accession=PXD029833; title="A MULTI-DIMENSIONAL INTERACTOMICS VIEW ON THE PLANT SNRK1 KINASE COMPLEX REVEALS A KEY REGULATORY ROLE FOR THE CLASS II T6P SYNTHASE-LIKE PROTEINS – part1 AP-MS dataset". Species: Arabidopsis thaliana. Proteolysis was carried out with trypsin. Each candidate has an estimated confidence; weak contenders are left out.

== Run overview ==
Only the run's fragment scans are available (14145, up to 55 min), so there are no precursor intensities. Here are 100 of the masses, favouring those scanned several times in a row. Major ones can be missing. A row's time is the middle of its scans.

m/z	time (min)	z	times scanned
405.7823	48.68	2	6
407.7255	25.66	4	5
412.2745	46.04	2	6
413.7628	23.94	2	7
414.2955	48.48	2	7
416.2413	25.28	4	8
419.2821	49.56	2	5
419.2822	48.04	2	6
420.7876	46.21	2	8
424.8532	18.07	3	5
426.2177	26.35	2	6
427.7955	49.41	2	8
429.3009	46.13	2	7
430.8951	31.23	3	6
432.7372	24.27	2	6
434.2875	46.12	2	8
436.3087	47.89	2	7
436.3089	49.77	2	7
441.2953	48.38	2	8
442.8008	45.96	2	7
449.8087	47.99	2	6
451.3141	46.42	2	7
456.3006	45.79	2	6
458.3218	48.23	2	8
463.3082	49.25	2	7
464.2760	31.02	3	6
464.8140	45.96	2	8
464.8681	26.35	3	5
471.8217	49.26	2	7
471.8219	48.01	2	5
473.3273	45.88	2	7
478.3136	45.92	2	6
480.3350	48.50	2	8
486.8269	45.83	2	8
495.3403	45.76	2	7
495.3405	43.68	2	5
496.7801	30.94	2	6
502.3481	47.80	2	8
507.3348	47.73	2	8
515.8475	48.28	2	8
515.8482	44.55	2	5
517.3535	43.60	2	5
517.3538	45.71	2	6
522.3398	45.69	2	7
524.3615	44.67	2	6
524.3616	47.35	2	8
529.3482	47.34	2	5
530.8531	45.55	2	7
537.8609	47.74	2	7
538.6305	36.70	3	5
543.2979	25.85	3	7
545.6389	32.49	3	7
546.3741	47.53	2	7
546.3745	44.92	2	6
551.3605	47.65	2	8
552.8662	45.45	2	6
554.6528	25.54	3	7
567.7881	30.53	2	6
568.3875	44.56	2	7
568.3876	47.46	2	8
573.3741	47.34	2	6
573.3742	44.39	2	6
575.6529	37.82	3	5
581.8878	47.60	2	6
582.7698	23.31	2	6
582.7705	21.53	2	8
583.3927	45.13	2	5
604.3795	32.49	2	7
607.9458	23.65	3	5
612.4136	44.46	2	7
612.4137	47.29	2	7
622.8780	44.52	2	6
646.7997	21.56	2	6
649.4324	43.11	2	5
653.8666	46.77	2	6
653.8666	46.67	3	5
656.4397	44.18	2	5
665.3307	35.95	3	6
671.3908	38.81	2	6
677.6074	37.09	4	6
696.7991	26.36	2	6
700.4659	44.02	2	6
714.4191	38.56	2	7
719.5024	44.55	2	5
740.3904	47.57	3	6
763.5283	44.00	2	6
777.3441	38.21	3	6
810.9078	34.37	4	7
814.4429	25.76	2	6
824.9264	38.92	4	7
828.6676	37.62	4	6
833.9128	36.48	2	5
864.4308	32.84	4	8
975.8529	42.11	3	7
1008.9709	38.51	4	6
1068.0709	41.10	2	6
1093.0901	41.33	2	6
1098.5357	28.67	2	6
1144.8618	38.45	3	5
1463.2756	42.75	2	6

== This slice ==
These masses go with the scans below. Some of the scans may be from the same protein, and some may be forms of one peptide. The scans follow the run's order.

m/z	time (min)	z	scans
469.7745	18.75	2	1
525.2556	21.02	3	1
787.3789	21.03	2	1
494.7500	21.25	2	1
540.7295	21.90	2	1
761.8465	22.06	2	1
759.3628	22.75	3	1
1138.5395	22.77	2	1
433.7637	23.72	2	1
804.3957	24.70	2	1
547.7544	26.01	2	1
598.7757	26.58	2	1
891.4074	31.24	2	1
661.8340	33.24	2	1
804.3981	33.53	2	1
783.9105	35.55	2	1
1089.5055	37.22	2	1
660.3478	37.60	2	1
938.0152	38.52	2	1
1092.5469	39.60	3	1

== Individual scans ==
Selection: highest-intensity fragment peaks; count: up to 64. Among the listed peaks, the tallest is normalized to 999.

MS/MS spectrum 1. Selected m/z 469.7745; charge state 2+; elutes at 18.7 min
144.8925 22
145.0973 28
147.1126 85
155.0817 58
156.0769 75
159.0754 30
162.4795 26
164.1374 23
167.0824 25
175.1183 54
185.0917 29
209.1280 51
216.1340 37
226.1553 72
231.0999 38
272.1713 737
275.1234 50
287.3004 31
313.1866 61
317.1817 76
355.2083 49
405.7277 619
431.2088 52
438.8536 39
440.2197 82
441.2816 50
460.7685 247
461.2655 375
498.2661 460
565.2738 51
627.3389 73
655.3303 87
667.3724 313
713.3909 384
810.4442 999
Best hit: KPSKPEPR
Confidence: 99%
From: At1g31870 (BUD13, Q9C6S8)
Matched peaks:
167.0824 int PS-H2O
175.1183 y1
185.0917 int PS
209.1280 b2-NH3
216.1340 int SK
226.1553 b2
272.1713 y2
313.1866 b3
405.7277 y7++
441.2816 b4
460.7685 p-H2O++
461.2655 p-NH3++
498.2661 y4
667.3724 b6
713.3909 y6
810.4442 y7

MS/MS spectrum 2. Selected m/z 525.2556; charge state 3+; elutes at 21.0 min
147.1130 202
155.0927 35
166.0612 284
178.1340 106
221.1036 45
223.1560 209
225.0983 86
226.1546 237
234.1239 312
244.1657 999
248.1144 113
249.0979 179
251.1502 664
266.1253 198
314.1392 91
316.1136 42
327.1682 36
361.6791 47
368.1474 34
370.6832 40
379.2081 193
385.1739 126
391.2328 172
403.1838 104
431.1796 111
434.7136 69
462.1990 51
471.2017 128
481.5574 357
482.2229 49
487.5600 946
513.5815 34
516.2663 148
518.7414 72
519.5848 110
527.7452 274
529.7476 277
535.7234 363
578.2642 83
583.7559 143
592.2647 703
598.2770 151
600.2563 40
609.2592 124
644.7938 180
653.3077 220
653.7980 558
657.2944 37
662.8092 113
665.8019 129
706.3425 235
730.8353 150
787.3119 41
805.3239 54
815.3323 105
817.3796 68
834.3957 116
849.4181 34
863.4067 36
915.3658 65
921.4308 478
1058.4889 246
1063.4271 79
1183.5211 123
Best hit: LHQHHSQGEEFPK
Confidence: 99%
From: Zinc finger PHD-type domain-containing protein (AN1_LOCUS3327, A0A654EK13)
Matched peaks:
147.1130 y1
223.1560 a2
225.0983 int HS
226.1546 y2-H2O
244.1657 y2
251.1502 b2
266.1253 int HQ
316.1136 int GEE
327.1682 b5++
361.6791 b6-H2O++
370.6832 b6++
379.2081 b3
391.2328 y3
403.1838 int HQH
434.7136 b7++
487.5600 y12+++
516.2663 b4
518.7414 b9-H2O++
519.5848 p-NH3+++
527.7452 b9++
529.7476 y9++
583.7559 b10-NH3++
592.2647 b10++
598.2770 y10++
653.3077 y11-H2O++
653.7980 y11-NH3++
665.8019 b11++
706.3425 y6
730.8353 y12++
817.3796 y7-NH3
834.3957 y7
921.4308 y8
1058.4889 y9
1183.5211 b10

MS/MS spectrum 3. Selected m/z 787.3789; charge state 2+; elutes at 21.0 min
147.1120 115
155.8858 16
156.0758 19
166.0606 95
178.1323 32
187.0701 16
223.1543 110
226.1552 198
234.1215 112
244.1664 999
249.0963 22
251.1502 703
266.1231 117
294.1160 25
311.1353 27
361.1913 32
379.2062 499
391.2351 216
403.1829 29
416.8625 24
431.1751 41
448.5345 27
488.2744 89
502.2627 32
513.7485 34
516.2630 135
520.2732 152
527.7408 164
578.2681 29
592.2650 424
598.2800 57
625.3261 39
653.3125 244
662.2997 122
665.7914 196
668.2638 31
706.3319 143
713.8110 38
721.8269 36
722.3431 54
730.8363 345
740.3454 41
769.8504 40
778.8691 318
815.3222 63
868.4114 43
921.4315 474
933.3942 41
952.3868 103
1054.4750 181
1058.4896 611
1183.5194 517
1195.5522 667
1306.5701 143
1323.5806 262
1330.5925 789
The same neutral mass as scan 2, in a different charge state and at about the same time. Shared peaks include scan 2's y1, y2, y3, y6, y8, y9, y10++ and y12++.
Best hit: LHQHHSQGEEFPK
Confidence: 99%
From: Zinc finger PHD-type domain-containing protein (AN1_LOCUS3327, A0A654EK13)
Matched peaks:
147.1120 y1
187.0701 int GE
223.1543 a2
226.1552 y2-H2O
244.1664 y2
251.1502 b2
266.1231 int HQ
361.1913 b3-H2O
379.2062 b3
391.2351 y3
403.1829 int HQH
488.2744 a4
502.2627 y4-H2O
516.2630 b4
520.2732 y4
527.7408 b9++
592.2650 b10++
598.2800 y10++
653.3125 y11-H2O++
662.2997 y11++
665.7914 b11++
706.3319 y6
721.8269 y12-H2O++
722.3431 b6-H2O
730.8363 y12++
740.3454 b6
778.8691 p-NH3++
868.4114 b7
921.4315 y8
1054.4750 b9
1058.4896 y9
1183.5194 b10
1195.5522 y10
1306.5701 y11-NH3
1330.5925 b11

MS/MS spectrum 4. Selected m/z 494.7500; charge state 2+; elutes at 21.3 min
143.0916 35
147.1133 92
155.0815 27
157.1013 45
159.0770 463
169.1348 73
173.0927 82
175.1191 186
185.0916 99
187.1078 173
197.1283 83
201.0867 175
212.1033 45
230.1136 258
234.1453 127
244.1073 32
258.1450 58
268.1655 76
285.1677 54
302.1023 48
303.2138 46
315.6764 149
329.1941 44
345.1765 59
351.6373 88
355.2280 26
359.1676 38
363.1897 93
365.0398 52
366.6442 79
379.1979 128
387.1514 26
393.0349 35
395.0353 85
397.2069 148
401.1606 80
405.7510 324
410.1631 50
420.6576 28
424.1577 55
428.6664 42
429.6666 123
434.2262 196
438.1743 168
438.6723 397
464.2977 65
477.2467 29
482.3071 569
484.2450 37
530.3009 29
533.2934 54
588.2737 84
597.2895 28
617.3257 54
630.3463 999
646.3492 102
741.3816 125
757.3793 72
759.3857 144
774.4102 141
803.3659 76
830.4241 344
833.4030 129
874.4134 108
Best hit: SAAEPVAESK
Confidence: 99%
From: Large ribosomal subunit protein P2x (RPP2C, Q9LH85)
Matched peaks:
147.1133 y1
159.0770 b2
169.1348 int PV-CO
173.0927 int AE-CO
197.1283 int PV
201.0867 int AE
212.1033 b3-H2O
230.1136 b3
234.1453 y2
258.1450 y5-H2O++
268.1655 int PVA
315.6764 y6++
345.1765 y3-H2O
363.1897 y3
397.2069 int AEPV
434.2262 y4
533.2934 y5
630.3463 y6
741.3816 y7-H2O
759.3857 y7
830.4241 y8

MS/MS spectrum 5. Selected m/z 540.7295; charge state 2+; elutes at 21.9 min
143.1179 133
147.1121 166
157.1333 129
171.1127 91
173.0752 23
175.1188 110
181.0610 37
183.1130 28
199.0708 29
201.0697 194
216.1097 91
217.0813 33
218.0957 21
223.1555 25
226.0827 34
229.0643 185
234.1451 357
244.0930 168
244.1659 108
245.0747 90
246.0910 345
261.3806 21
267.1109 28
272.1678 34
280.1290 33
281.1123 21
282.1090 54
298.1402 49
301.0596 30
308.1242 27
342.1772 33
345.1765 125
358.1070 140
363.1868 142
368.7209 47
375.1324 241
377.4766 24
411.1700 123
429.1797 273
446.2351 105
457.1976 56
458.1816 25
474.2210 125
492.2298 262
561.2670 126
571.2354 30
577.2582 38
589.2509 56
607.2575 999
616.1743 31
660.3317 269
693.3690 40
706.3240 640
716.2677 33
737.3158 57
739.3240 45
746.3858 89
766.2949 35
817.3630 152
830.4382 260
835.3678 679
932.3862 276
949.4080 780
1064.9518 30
Best hit: MNEVDEESK
Confidence: 99%
From: Heat shock 70 kDa protein 6, chloroplastic (HSP70-6, Q9STW6)
Matched peaks:
147.1121 y1
199.0708 int ES-H2O
217.0813 int ES
218.0957 a2
226.0827 int NE-H2O
229.0643 b2-NH3
234.1451 y2
244.0930 int NE
245.0747 int DE
246.0910 b2
345.1765 y3-H2O
358.1070 b3-NH3
363.1868 y3
375.1324 b3
474.2210 y4-H2O
492.2298 y4
589.2509 y5-H2O
607.2575 y5
706.3240 y6
817.3630 y7-H2O
835.3678 y7
932.3862 y8-NH3
949.4080 y8

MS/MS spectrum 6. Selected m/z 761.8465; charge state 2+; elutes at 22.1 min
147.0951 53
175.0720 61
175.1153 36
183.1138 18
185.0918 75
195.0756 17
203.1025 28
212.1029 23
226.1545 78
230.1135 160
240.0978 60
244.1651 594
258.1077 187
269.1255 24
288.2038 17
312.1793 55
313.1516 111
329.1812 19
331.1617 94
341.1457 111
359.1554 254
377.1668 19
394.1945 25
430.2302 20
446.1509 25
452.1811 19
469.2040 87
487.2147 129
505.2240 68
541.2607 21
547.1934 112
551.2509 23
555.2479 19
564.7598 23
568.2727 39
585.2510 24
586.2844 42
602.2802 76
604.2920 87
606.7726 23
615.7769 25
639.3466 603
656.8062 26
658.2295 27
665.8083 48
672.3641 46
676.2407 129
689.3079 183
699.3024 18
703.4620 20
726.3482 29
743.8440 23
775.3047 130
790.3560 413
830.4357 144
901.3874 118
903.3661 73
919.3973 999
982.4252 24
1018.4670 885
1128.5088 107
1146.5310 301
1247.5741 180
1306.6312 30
Best hit: SSTTQVETSNEDPK
Confidence: 99%
From: hypothetical protein (AT9943_LOCUS15100, A0A7G2EYH0)
Matched peaks:
175.0720 b2
185.0918 int TT-H2O
203.1025 int TT
212.1029 int TQ-H2O
226.1545 y2-H2O
230.1135 int TQ
244.1651 y2
258.1077 b3-H2O
313.1516 int TTQ-H2O
329.1812 int TQV
331.1617 int TTQ
359.1554 b4-H2O
377.1668 b4
430.2302 int TTQV
446.1509 int SNED
487.2147 b5-H2O
505.2240 b5
564.7598 y10-H2O++
585.2510 y5-NH3
586.2844 b6-H2O
602.2802 y5
604.2920 b6
615.7769 y11-NH3++
665.8083 y12-H2O++
689.3079 y6
790.3560 y7
901.3874 y8-H2O
919.3973 y8
1018.4670 y9
1128.5088 y10-H2O
1146.5310 y10
1247.5741 y11

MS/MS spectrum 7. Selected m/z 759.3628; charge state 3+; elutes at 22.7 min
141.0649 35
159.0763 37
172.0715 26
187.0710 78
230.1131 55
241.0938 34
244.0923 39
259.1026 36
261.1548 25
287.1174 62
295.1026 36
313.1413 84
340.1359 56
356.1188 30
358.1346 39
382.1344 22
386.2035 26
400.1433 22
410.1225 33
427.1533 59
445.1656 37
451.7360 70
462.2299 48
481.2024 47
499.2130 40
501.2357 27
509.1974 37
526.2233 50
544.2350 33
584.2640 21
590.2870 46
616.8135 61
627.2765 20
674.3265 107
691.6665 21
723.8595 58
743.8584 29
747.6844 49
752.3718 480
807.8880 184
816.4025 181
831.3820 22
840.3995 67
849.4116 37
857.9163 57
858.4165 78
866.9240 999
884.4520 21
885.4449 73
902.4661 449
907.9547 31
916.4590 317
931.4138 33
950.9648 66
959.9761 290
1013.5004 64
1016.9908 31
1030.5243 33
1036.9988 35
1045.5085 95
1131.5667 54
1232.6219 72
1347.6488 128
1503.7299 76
Best hit: ADGNSVTQGVDTTQPSKQSNNK
Confidence: 99%
Matched peaks:
159.0763 a2
172.0715 int GN
187.0710 b2
230.1131 int TQ
241.0938 int GNS-H2O
244.0923 b3
259.1026 int GNS
261.1548 y2
358.1346 b4
386.2035 int VTQG
427.1533 b5-H2O
445.1656 b5
451.7360 y8++
462.2299 y4
526.2233 b6-H2O
544.2350 b6
590.2870 y5
616.8135 y11++
627.2765 b7-H2O
674.3265 y12++
723.8595 y13++
743.8584 y14-NH3++
752.3718 y14++
807.8880 y15-NH3++
816.4025 y15++
857.9163 y16-H2O++
858.4165 y16-NH3++
866.9240 y16++
884.4520 y8-H2O
885.4449 y8-NH3
902.4661 y8
916.4590 y17++
950.9648 y18-H2O++
959.9761 y18++
1013.5004 y9-NH3
1016.9908 y19++
1030.5243 y9
1036.9988 y20-NH3++
1045.5085 y20++
1131.5667 y10
1232.6219 y11
1347.6488 y12
1503.7299 y14

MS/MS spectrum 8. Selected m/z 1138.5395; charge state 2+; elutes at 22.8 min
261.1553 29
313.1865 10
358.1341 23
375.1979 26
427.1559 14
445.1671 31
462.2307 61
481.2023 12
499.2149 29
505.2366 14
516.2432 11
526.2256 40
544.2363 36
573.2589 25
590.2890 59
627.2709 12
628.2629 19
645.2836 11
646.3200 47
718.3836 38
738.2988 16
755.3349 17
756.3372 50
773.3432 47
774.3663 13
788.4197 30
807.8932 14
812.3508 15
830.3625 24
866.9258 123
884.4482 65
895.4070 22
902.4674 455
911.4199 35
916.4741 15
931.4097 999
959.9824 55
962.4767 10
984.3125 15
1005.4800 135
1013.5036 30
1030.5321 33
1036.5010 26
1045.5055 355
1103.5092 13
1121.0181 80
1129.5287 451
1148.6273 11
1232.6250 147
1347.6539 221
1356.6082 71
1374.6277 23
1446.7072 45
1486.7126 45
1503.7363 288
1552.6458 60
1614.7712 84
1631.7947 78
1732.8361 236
Same neutral mass as scan 7, at another charge and at about the same time. The peaks in common include scan 7's y8, y9, y11, y12, y14, y16++, y18++ and y20++.
Best hit: ADGNSVTQGVDTTQPSKQSNNK
Confidence: 99%
Matched peaks:
261.1553 y2
313.1865 int PSK
358.1341 b4
375.1979 y3
427.1559 b5-H2O
445.1671 b5
462.2307 y4
516.2432 a6
526.2256 b6-H2O
544.2363 b6
573.2589 y5-NH3
590.2890 y5
627.2709 b7-H2O
628.2629 b7-NH3
645.2836 b7
718.3836 y6
755.3349 b8-H2O
773.3432 b8
807.8932 y15-NH3++
812.3508 b9-H2O
830.3625 b9
866.9258 y16++
902.4674 y8
911.4199 b10-H2O
959.9824 y18++
1013.5036 y9-NH3
1030.5321 y9
1036.5010 y20-H2O++
1045.5055 y20++
1129.5287 p-H2O++
1232.6250 y11
1347.6539 y12
1356.6082 b14-H2O
1446.7072 y13
1486.7126 y14-NH3
1503.7363 y14
1614.7712 y15-NH3
1631.7947 y15
1732.8361 y16

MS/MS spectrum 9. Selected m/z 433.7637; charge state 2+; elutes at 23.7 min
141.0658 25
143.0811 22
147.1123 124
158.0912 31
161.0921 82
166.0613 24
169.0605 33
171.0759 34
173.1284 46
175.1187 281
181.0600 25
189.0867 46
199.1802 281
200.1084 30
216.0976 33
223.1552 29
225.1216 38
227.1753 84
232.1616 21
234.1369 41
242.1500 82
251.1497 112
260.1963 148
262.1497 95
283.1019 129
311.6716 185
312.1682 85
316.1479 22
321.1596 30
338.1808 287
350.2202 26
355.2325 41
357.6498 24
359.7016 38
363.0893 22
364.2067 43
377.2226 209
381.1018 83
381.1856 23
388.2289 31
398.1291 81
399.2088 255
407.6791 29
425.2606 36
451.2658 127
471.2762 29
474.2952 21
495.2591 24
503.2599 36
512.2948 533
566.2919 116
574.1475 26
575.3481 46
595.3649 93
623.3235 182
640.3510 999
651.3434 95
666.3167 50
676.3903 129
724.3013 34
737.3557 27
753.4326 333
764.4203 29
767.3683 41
Best hit: ILQIHSR
Confidence: 99%
From: 26S proteasome regulatory subunit 6A homolog A (RPT5A, Q9SEI2) (or a close relative)
Matched peaks:
158.0912 y1-NH3
175.1187 y1
199.1802 a2
223.1552 int IH-CO
227.1753 b2
242.1500 int LQ
251.1497 int IH
262.1497 y2
311.6716 y5-H2O++
312.1682 y5-NH3++
338.1808 int IHS
355.2325 b3
377.2226 y6++
399.2088 y3
495.2591 y4-NH3
512.2948 y4
623.3235 y5-NH3
640.3510 y5
753.4326 y6

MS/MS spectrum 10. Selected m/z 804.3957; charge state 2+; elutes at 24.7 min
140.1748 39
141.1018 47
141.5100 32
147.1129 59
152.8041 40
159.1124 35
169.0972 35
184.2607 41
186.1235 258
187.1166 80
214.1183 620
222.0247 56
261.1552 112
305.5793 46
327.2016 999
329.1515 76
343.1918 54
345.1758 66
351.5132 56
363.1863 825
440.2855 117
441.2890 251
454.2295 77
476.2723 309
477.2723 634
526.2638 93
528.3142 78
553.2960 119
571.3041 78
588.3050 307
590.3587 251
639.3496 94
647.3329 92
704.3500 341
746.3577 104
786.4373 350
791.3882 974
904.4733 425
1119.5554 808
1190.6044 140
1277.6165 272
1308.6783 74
Best hit: VSGSSASQISGGSELNK
Confidence: 99%
From: Zinc finger PHD-type domain-containing protein (AN1_LOCUS3327, A0A654EK13)
Matched peaks:
147.1129 y1
159.1124 a2
169.0972 b2-H2O
261.1552 y2
647.3329 y6
704.3500 y7
746.3577 y16-NH3++
791.3882 y8
904.4733 y9
1119.5554 y11
1190.6044 y12
1277.6165 y13

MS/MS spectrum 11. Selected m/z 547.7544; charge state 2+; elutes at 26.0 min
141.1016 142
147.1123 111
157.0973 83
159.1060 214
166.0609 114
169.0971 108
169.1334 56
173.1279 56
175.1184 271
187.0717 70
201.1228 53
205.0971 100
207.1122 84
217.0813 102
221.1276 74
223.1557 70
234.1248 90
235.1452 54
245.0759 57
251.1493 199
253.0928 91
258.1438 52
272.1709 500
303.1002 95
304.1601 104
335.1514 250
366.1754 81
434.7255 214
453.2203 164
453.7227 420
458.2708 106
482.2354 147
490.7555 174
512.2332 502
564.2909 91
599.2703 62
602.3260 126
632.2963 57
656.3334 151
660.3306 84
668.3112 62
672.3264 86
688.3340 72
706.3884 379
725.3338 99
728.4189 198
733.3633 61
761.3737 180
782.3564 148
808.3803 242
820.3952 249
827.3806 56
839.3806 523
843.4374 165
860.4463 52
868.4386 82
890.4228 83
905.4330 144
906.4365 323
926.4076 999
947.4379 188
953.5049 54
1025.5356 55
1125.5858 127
Best hit: APSGGGWGYSR
Confidence: 99%
From: DEAD-box ATP-dependent RNA helicase 52 (RH52, Q9M2F9)
Matched peaks:
141.1016 a2
169.0971 b2
175.1184 y1
482.2354 y4
512.2332 y10++
668.3112 y5
725.3338 y6
782.3564 y7
839.3806 y8
926.4076 y9

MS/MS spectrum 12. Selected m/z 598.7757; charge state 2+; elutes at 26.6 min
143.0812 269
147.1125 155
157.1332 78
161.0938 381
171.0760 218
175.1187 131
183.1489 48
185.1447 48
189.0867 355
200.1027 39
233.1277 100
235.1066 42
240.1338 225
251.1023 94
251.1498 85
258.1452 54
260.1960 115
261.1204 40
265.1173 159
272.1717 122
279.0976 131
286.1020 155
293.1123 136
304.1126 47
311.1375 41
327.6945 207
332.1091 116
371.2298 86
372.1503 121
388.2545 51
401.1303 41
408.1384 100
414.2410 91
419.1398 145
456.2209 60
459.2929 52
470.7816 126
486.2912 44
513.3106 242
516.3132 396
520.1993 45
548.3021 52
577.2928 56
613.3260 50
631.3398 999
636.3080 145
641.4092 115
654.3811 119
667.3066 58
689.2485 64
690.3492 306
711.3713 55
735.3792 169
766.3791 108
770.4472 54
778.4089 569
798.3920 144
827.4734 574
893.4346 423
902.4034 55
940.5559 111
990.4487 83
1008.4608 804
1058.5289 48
Best hit: STDDFN(deam)GAQLK
Confidence: 99%
From: 26S proteasome regulatory subunit 6A homolog A (RPT5A, Q9SEI2) (or a close relative)
Matched peaks:
147.1125 y1
161.0938 a2
171.0760 b2-H2O
189.0867 b2
200.1027 int AQ
260.1960 y2
286.1020 b3-H2O
304.1126 b3
332.1091 int TDD
371.2298 y3-NH3
372.1503 int N(deam)GAQ
388.2545 y3
401.1303 b4-H2O
419.1398 b4
459.2929 y4
516.3132 y5
631.3398 y6
778.4089 y7
893.4346 y8
990.4487 y9-H2O
1008.4608 y9

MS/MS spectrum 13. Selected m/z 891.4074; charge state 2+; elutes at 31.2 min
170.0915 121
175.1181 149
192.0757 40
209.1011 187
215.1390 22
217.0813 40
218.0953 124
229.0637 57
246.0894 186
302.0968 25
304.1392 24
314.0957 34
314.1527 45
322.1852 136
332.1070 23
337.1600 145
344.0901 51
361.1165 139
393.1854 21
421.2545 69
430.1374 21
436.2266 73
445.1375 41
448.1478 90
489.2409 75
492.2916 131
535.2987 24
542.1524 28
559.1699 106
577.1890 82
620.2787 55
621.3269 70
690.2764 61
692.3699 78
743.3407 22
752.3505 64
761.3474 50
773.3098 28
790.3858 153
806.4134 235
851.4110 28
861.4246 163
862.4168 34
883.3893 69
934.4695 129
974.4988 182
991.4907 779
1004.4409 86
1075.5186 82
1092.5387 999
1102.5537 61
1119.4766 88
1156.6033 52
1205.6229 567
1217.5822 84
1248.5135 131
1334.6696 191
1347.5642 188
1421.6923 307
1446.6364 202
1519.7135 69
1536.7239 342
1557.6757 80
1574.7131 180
Best hit: NMDSELTGQNAEAVFR
Confidence: 99%
From: At1g31870 (BUD13, Q9C6S8)
Matched peaks:
175.1181 y1
215.1390 int LT
217.0813 int SE
218.0953 a2
229.0637 b2-NH3
246.0894 b2
314.0957 int DSE-H2O
322.1852 y2
332.1070 int DSE
344.0901 b3-NH3
361.1165 b3
421.2545 y3
430.1374 b4-H2O
448.1478 b4
492.2916 y4
577.1890 b5
621.3269 y5
690.2764 b6
692.3699 y6
773.3098 b7-H2O
806.4134 y7
934.4695 y8
991.4907 y9
1075.5186 y10-NH3
1092.5387 y10
1205.6229 y11
1334.6696 y12
1421.6923 y13
1536.7239 y14
Probably co-isolated: GDYNNNQLAGLMAQDR/2 at m/z 890.41, with y4 489.2409, y5 620.2787, y7 790.3858, y8 861.4246, y9 974.4988

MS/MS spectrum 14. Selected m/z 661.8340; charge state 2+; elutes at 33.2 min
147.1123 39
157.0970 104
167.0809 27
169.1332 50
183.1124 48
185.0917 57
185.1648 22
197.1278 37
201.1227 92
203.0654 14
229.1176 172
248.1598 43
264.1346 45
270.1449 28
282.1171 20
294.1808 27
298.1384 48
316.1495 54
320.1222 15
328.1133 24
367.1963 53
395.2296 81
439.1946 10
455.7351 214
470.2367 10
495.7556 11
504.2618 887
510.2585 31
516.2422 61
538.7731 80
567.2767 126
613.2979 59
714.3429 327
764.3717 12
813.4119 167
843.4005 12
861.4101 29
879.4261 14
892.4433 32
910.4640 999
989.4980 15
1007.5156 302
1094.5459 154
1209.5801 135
Best hit: LDSPPVFGDFTK
Confidence: 99%
From: a variant or close relative of Calcium-binding site protein (At2g41730, O22947)
Matched peaks:
147.1123 y1
157.0970 int SP-CO
167.0809 int SP-H2O
169.1332 int PV-CO
185.0917 int SP
197.1278 int PV
201.1227 a2
203.0654 int DS
229.1176 b2
248.1598 y2
294.1808 int PPV
298.1384 b3-H2O
316.1495 b3
320.1222 int FGD
395.2296 y3
455.7351 y8++
504.2618 y9++
510.2585 b5
516.2422 int PVFGD
538.7731 y10-H2O++
567.2767 y5
613.2979 int PPVFGD
714.3429 y6
813.4119 b8
910.4640 y8
989.4980 y9-H2O
1007.5156 y9
1094.5459 y10
1209.5801 y11

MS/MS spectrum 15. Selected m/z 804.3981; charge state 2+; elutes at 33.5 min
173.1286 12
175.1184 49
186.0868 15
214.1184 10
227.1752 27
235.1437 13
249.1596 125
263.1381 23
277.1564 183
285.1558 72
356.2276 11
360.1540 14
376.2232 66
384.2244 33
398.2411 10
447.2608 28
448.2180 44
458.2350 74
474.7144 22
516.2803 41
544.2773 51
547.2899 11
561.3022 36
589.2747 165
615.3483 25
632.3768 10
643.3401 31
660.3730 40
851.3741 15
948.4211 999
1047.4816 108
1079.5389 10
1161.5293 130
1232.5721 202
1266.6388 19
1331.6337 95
Best hit: IYVANVPFDMPADR
Confidence: 99%
From: UBP1-associated protein 2C (UBA2C, Q9LKA4)
Matched peaks:
175.1184 y1
186.0868 int AN
214.1184 int NV
235.1437 int YV-CO
249.1596 a2
263.1381 int YV
277.1564 b2
285.1558 int VAN
360.1540 int PFD
376.2232 b3
384.2244 int VANV
447.2608 b4
448.2180 int YVAN
458.2350 y4
474.7144 y8++
544.2773 b5-NH3
561.3022 b5
589.2747 y5
632.3768 a6
643.3401 b6-NH3
660.3730 b6
851.3741 y7
948.4211 y8
1047.4816 y9
1161.5293 y10
1232.5721 y11
1331.6337 y12

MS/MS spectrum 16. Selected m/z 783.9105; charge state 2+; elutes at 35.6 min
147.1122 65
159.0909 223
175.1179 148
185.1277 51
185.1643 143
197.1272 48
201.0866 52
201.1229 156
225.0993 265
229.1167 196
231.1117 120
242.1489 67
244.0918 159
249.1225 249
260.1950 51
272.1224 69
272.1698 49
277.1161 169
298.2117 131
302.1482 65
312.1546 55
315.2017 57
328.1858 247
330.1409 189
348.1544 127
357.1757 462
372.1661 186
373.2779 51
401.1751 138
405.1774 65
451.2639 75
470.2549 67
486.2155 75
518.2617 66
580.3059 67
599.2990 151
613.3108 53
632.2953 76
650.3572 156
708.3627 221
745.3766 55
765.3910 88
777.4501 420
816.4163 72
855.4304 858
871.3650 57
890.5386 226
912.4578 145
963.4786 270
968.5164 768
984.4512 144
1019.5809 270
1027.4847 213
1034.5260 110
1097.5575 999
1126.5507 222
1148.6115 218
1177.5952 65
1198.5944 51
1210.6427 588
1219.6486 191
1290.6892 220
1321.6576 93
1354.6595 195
Best hit: EFAAEEISSMVLIK
Confidence: 85%
From: Heat shock 70 kDa protein 1 (HSP70-1, P22953)
Matched peaks:
147.1122 y1
249.1225 a2
260.1950 y2
272.1224 int AAE
277.1161 b2
330.1409 b3-H2O
348.1544 b3
373.2779 y3
401.1751 b4-H2O
405.1774 int SSMV
777.4501 y7
890.5386 y8
1019.5809 y9
1148.6115 y10
1219.6486 y11
1290.6892 y12
Probably co-isolated: IDQLEIFQEYLR/2 at m/z 783.91, with y1 175.1179, b2 229.1167, b3 357.1757, y3 451.2639, b4 470.2549, y4 580.3059, b5 599.2990, y5 708.3627, y6 855.4304, y7 968.5164, y8 1097.5575, y9 1210.6427

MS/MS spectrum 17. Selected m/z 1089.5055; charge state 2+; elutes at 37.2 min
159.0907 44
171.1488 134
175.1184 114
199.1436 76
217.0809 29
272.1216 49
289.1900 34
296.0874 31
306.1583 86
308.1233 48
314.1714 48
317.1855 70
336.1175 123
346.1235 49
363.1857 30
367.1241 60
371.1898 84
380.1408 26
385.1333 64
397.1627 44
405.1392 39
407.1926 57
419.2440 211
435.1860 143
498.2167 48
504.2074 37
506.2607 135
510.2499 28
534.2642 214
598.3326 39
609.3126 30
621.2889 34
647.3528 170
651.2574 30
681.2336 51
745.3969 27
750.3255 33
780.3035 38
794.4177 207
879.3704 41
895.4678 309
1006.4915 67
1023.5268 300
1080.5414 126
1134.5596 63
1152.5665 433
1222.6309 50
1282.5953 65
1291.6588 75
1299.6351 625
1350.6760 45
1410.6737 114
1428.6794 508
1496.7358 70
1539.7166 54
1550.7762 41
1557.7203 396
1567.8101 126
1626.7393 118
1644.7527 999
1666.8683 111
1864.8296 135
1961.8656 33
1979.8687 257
Best hit: VVDGYSEEFEQTFLDLMR
Confidence: 99%
From: KIN17-like protein (KIN17, Q9ZVU5)
Matched peaks:
171.1488 a2
175.1184 y1
199.1436 b2
217.0809 int SE
272.1216 int VDG
306.1583 y2
308.1233 int GYS
314.1714 b3
336.1175 int DGY
346.1235 int SEE
371.1898 b4
419.2440 y3
435.1860 int VDGY
621.2889 b6
647.3528 y5
750.3255 b7
794.4177 y6
879.3704 b8
895.4678 y7
1006.4915 y8-NH3
1023.5268 y8
1134.5596 y9-H2O
1152.5665 y9
1299.6351 y10
1410.6737 y11-H2O
1428.6794 y11
1539.7166 y12-H2O
1557.7203 y12
1626.7393 b14-H2O
1644.7527 b14
1864.8296 y15
1961.8656 y16-H2O
1979.8687 y16

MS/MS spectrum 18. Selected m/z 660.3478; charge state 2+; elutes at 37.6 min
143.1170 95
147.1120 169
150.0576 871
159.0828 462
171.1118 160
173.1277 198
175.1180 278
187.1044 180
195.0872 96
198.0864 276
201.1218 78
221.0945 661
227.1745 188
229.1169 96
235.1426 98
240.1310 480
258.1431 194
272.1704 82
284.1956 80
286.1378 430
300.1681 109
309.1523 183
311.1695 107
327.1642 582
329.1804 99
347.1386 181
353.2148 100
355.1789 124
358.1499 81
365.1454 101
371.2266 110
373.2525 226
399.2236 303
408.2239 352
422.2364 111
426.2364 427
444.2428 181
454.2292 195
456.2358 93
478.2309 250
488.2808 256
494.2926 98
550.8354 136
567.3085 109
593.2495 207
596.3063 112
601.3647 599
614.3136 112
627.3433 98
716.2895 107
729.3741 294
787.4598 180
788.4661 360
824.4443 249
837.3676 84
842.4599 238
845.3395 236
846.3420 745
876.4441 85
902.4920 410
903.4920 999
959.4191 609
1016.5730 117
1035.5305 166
Best hit: unassigned

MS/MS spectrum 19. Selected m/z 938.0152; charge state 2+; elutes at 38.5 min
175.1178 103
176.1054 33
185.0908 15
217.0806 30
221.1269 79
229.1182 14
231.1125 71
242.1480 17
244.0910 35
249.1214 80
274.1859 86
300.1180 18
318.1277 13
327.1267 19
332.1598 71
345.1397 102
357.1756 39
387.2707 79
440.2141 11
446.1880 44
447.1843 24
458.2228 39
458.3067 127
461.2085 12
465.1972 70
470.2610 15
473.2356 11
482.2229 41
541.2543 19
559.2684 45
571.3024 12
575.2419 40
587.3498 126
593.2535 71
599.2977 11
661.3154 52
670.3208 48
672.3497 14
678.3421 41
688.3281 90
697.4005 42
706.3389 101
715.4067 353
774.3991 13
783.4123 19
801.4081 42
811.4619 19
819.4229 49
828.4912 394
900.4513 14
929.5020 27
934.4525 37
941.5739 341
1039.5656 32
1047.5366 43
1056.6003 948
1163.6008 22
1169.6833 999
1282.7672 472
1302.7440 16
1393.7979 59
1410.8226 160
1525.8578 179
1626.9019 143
Best hit: FTTDQLLDLLQEAIVR
Confidence: 99%
From: UBP1-associated protein 2C (UBA2C, Q9LKA4)
Matched peaks:
175.1178 y1
217.0806 int TD
221.1269 a2
229.1182 int LD
231.1125 b2-H2O
242.1480 int QL
244.0910 int DQ
249.1214 b2
274.1859 y2
300.1180 int TTD-H2O
318.1277 int TTD
327.1267 int TDQ-H2O
332.1598 b3-H2O
345.1397 int TDQ
357.1756 int DQL
387.2707 y3
446.1880 int TTDQ
447.1843 b4-H2O
458.2228 int TDQL
458.3067 y4
465.1972 b4
470.2610 int DQLL
575.2419 b5-H2O
587.3498 y5
593.2535 b5
678.3421 a6
688.3281 b6-H2O
697.4005 y6-H2O
706.3389 b6
715.4067 y6
801.4081 b7-H2O
811.4619 y7-NH3
819.4229 b7
828.4912 y7
929.5020 p-NH3++
934.4525 b8
941.5739 y8
1039.5656 y9-NH3
1047.5366 b9
1056.6003 y9
1169.6833 y10
1282.7672 y11
1393.7979 y12-NH3
1410.8226 y12
1525.8578 y13
1626.9019 y14

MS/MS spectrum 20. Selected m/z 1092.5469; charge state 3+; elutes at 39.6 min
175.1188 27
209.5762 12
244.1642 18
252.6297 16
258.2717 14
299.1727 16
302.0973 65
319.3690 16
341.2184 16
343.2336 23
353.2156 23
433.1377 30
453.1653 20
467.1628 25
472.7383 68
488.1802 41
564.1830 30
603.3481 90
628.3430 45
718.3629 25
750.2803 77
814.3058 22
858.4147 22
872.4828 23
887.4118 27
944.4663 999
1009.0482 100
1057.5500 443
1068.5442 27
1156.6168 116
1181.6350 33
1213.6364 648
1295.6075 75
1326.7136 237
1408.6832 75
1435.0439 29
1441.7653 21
Best hit: GEDMMSVLDVQEMLGLSLLGVIPEDSEVIR via the M+1 peak
Confidence: 90%
From: Septum site-determining protein minD homolog, chloroplastic (MIND1, Q9MBA2)
Matched peaks:
175.1188 y1
302.0973 b3
433.1377 b4
472.7383 y8++
564.1830 b5
603.3481 y5
718.3629 y6
750.2803 b7
944.4663 y8
1057.5500 y9
1156.6168 y10
1213.6364 y11
1326.7136 y12

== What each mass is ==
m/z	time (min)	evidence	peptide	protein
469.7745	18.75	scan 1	KPSKPEPR	BUD13
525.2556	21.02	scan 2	LHQHHSQGEEFPK	Zinc finger PHD-type domain-containing protein (A0A654EK13)
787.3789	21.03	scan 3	LHQHHSQGEEFPK	Zinc finger PHD-type domain-containing protein (A0A654EK13)
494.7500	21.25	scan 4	SAAEPVAESK	RPP2C
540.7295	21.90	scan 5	MNEVDEESK	HSP70-6
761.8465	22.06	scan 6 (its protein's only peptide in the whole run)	SSTTQVETSNEDPK	hypothetical protein (A0A7G2EYH0) (rests on one peptide)
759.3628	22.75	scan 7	ADGNSVTQGVDTTQPSKQSNNK	-
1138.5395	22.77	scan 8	ADGNSVTQGVDTTQPSKQSNNK	-
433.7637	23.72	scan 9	ILQIHSR	RPT5A (or a close relative)
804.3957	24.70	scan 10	VSGSSASQISGGSELNK	Zinc finger PHD-type domain-containing protein (A0A654EK13)
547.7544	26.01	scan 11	APSGGGWGYSR	RH52
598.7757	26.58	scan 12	STDDFN(deam)GAQLK	RPT5A (or a close relative)
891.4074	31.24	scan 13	NMDSELTGQNAEAVFR	BUD13
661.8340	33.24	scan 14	LDSPPVFGDFTK	a variant or close relative of Calcium-binding site protein (O22947)
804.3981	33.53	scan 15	IYVANVPFDMPADR	UBA2C
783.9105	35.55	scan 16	EFAAEEISSMVLIK	HSP70-1
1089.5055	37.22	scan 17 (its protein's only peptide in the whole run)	VVDGYSEEFEQTFLDLMR	KIN17 (rests on one peptide)
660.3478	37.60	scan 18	unassigned	-
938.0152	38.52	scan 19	FTTDQLLDLLQEAIVR	UBA2C
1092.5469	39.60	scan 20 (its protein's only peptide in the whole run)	GEDMMSVLDVQEMLGLSLLGVIPEDSEVIR via the M+1 peak	MIND1 (rests on one peptide)

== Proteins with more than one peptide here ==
- Scans 1 and 13: 2 peptides of At1g31870 (BUD13, Q9C6S8). These scans cover residues 31-38 and 373-388 of its 561 residues.
- Scans 2, 3 and 10: 2 peptides of Zinc finger PHD-type domain-containing protein (AN1_LOCUS3327, A0A654EK13). These scans cover residues 466-482 and 976-988 of its 1070 residues.
- Scans 9 and 12: 2 peptides of 26S proteasome regulatory subunit 6A homolog A (RPT5A, Q9SEI2). These scans cover residues 350-356 and 372-382 of its 424 residues. Each could also come from a close relative.
- Scans 15 and 19: 2 peptides of UBP1-associated protein 2C (UBA2C, Q9LKA4). These scans cover residues 41-56 and 169-182 of its 404 residues.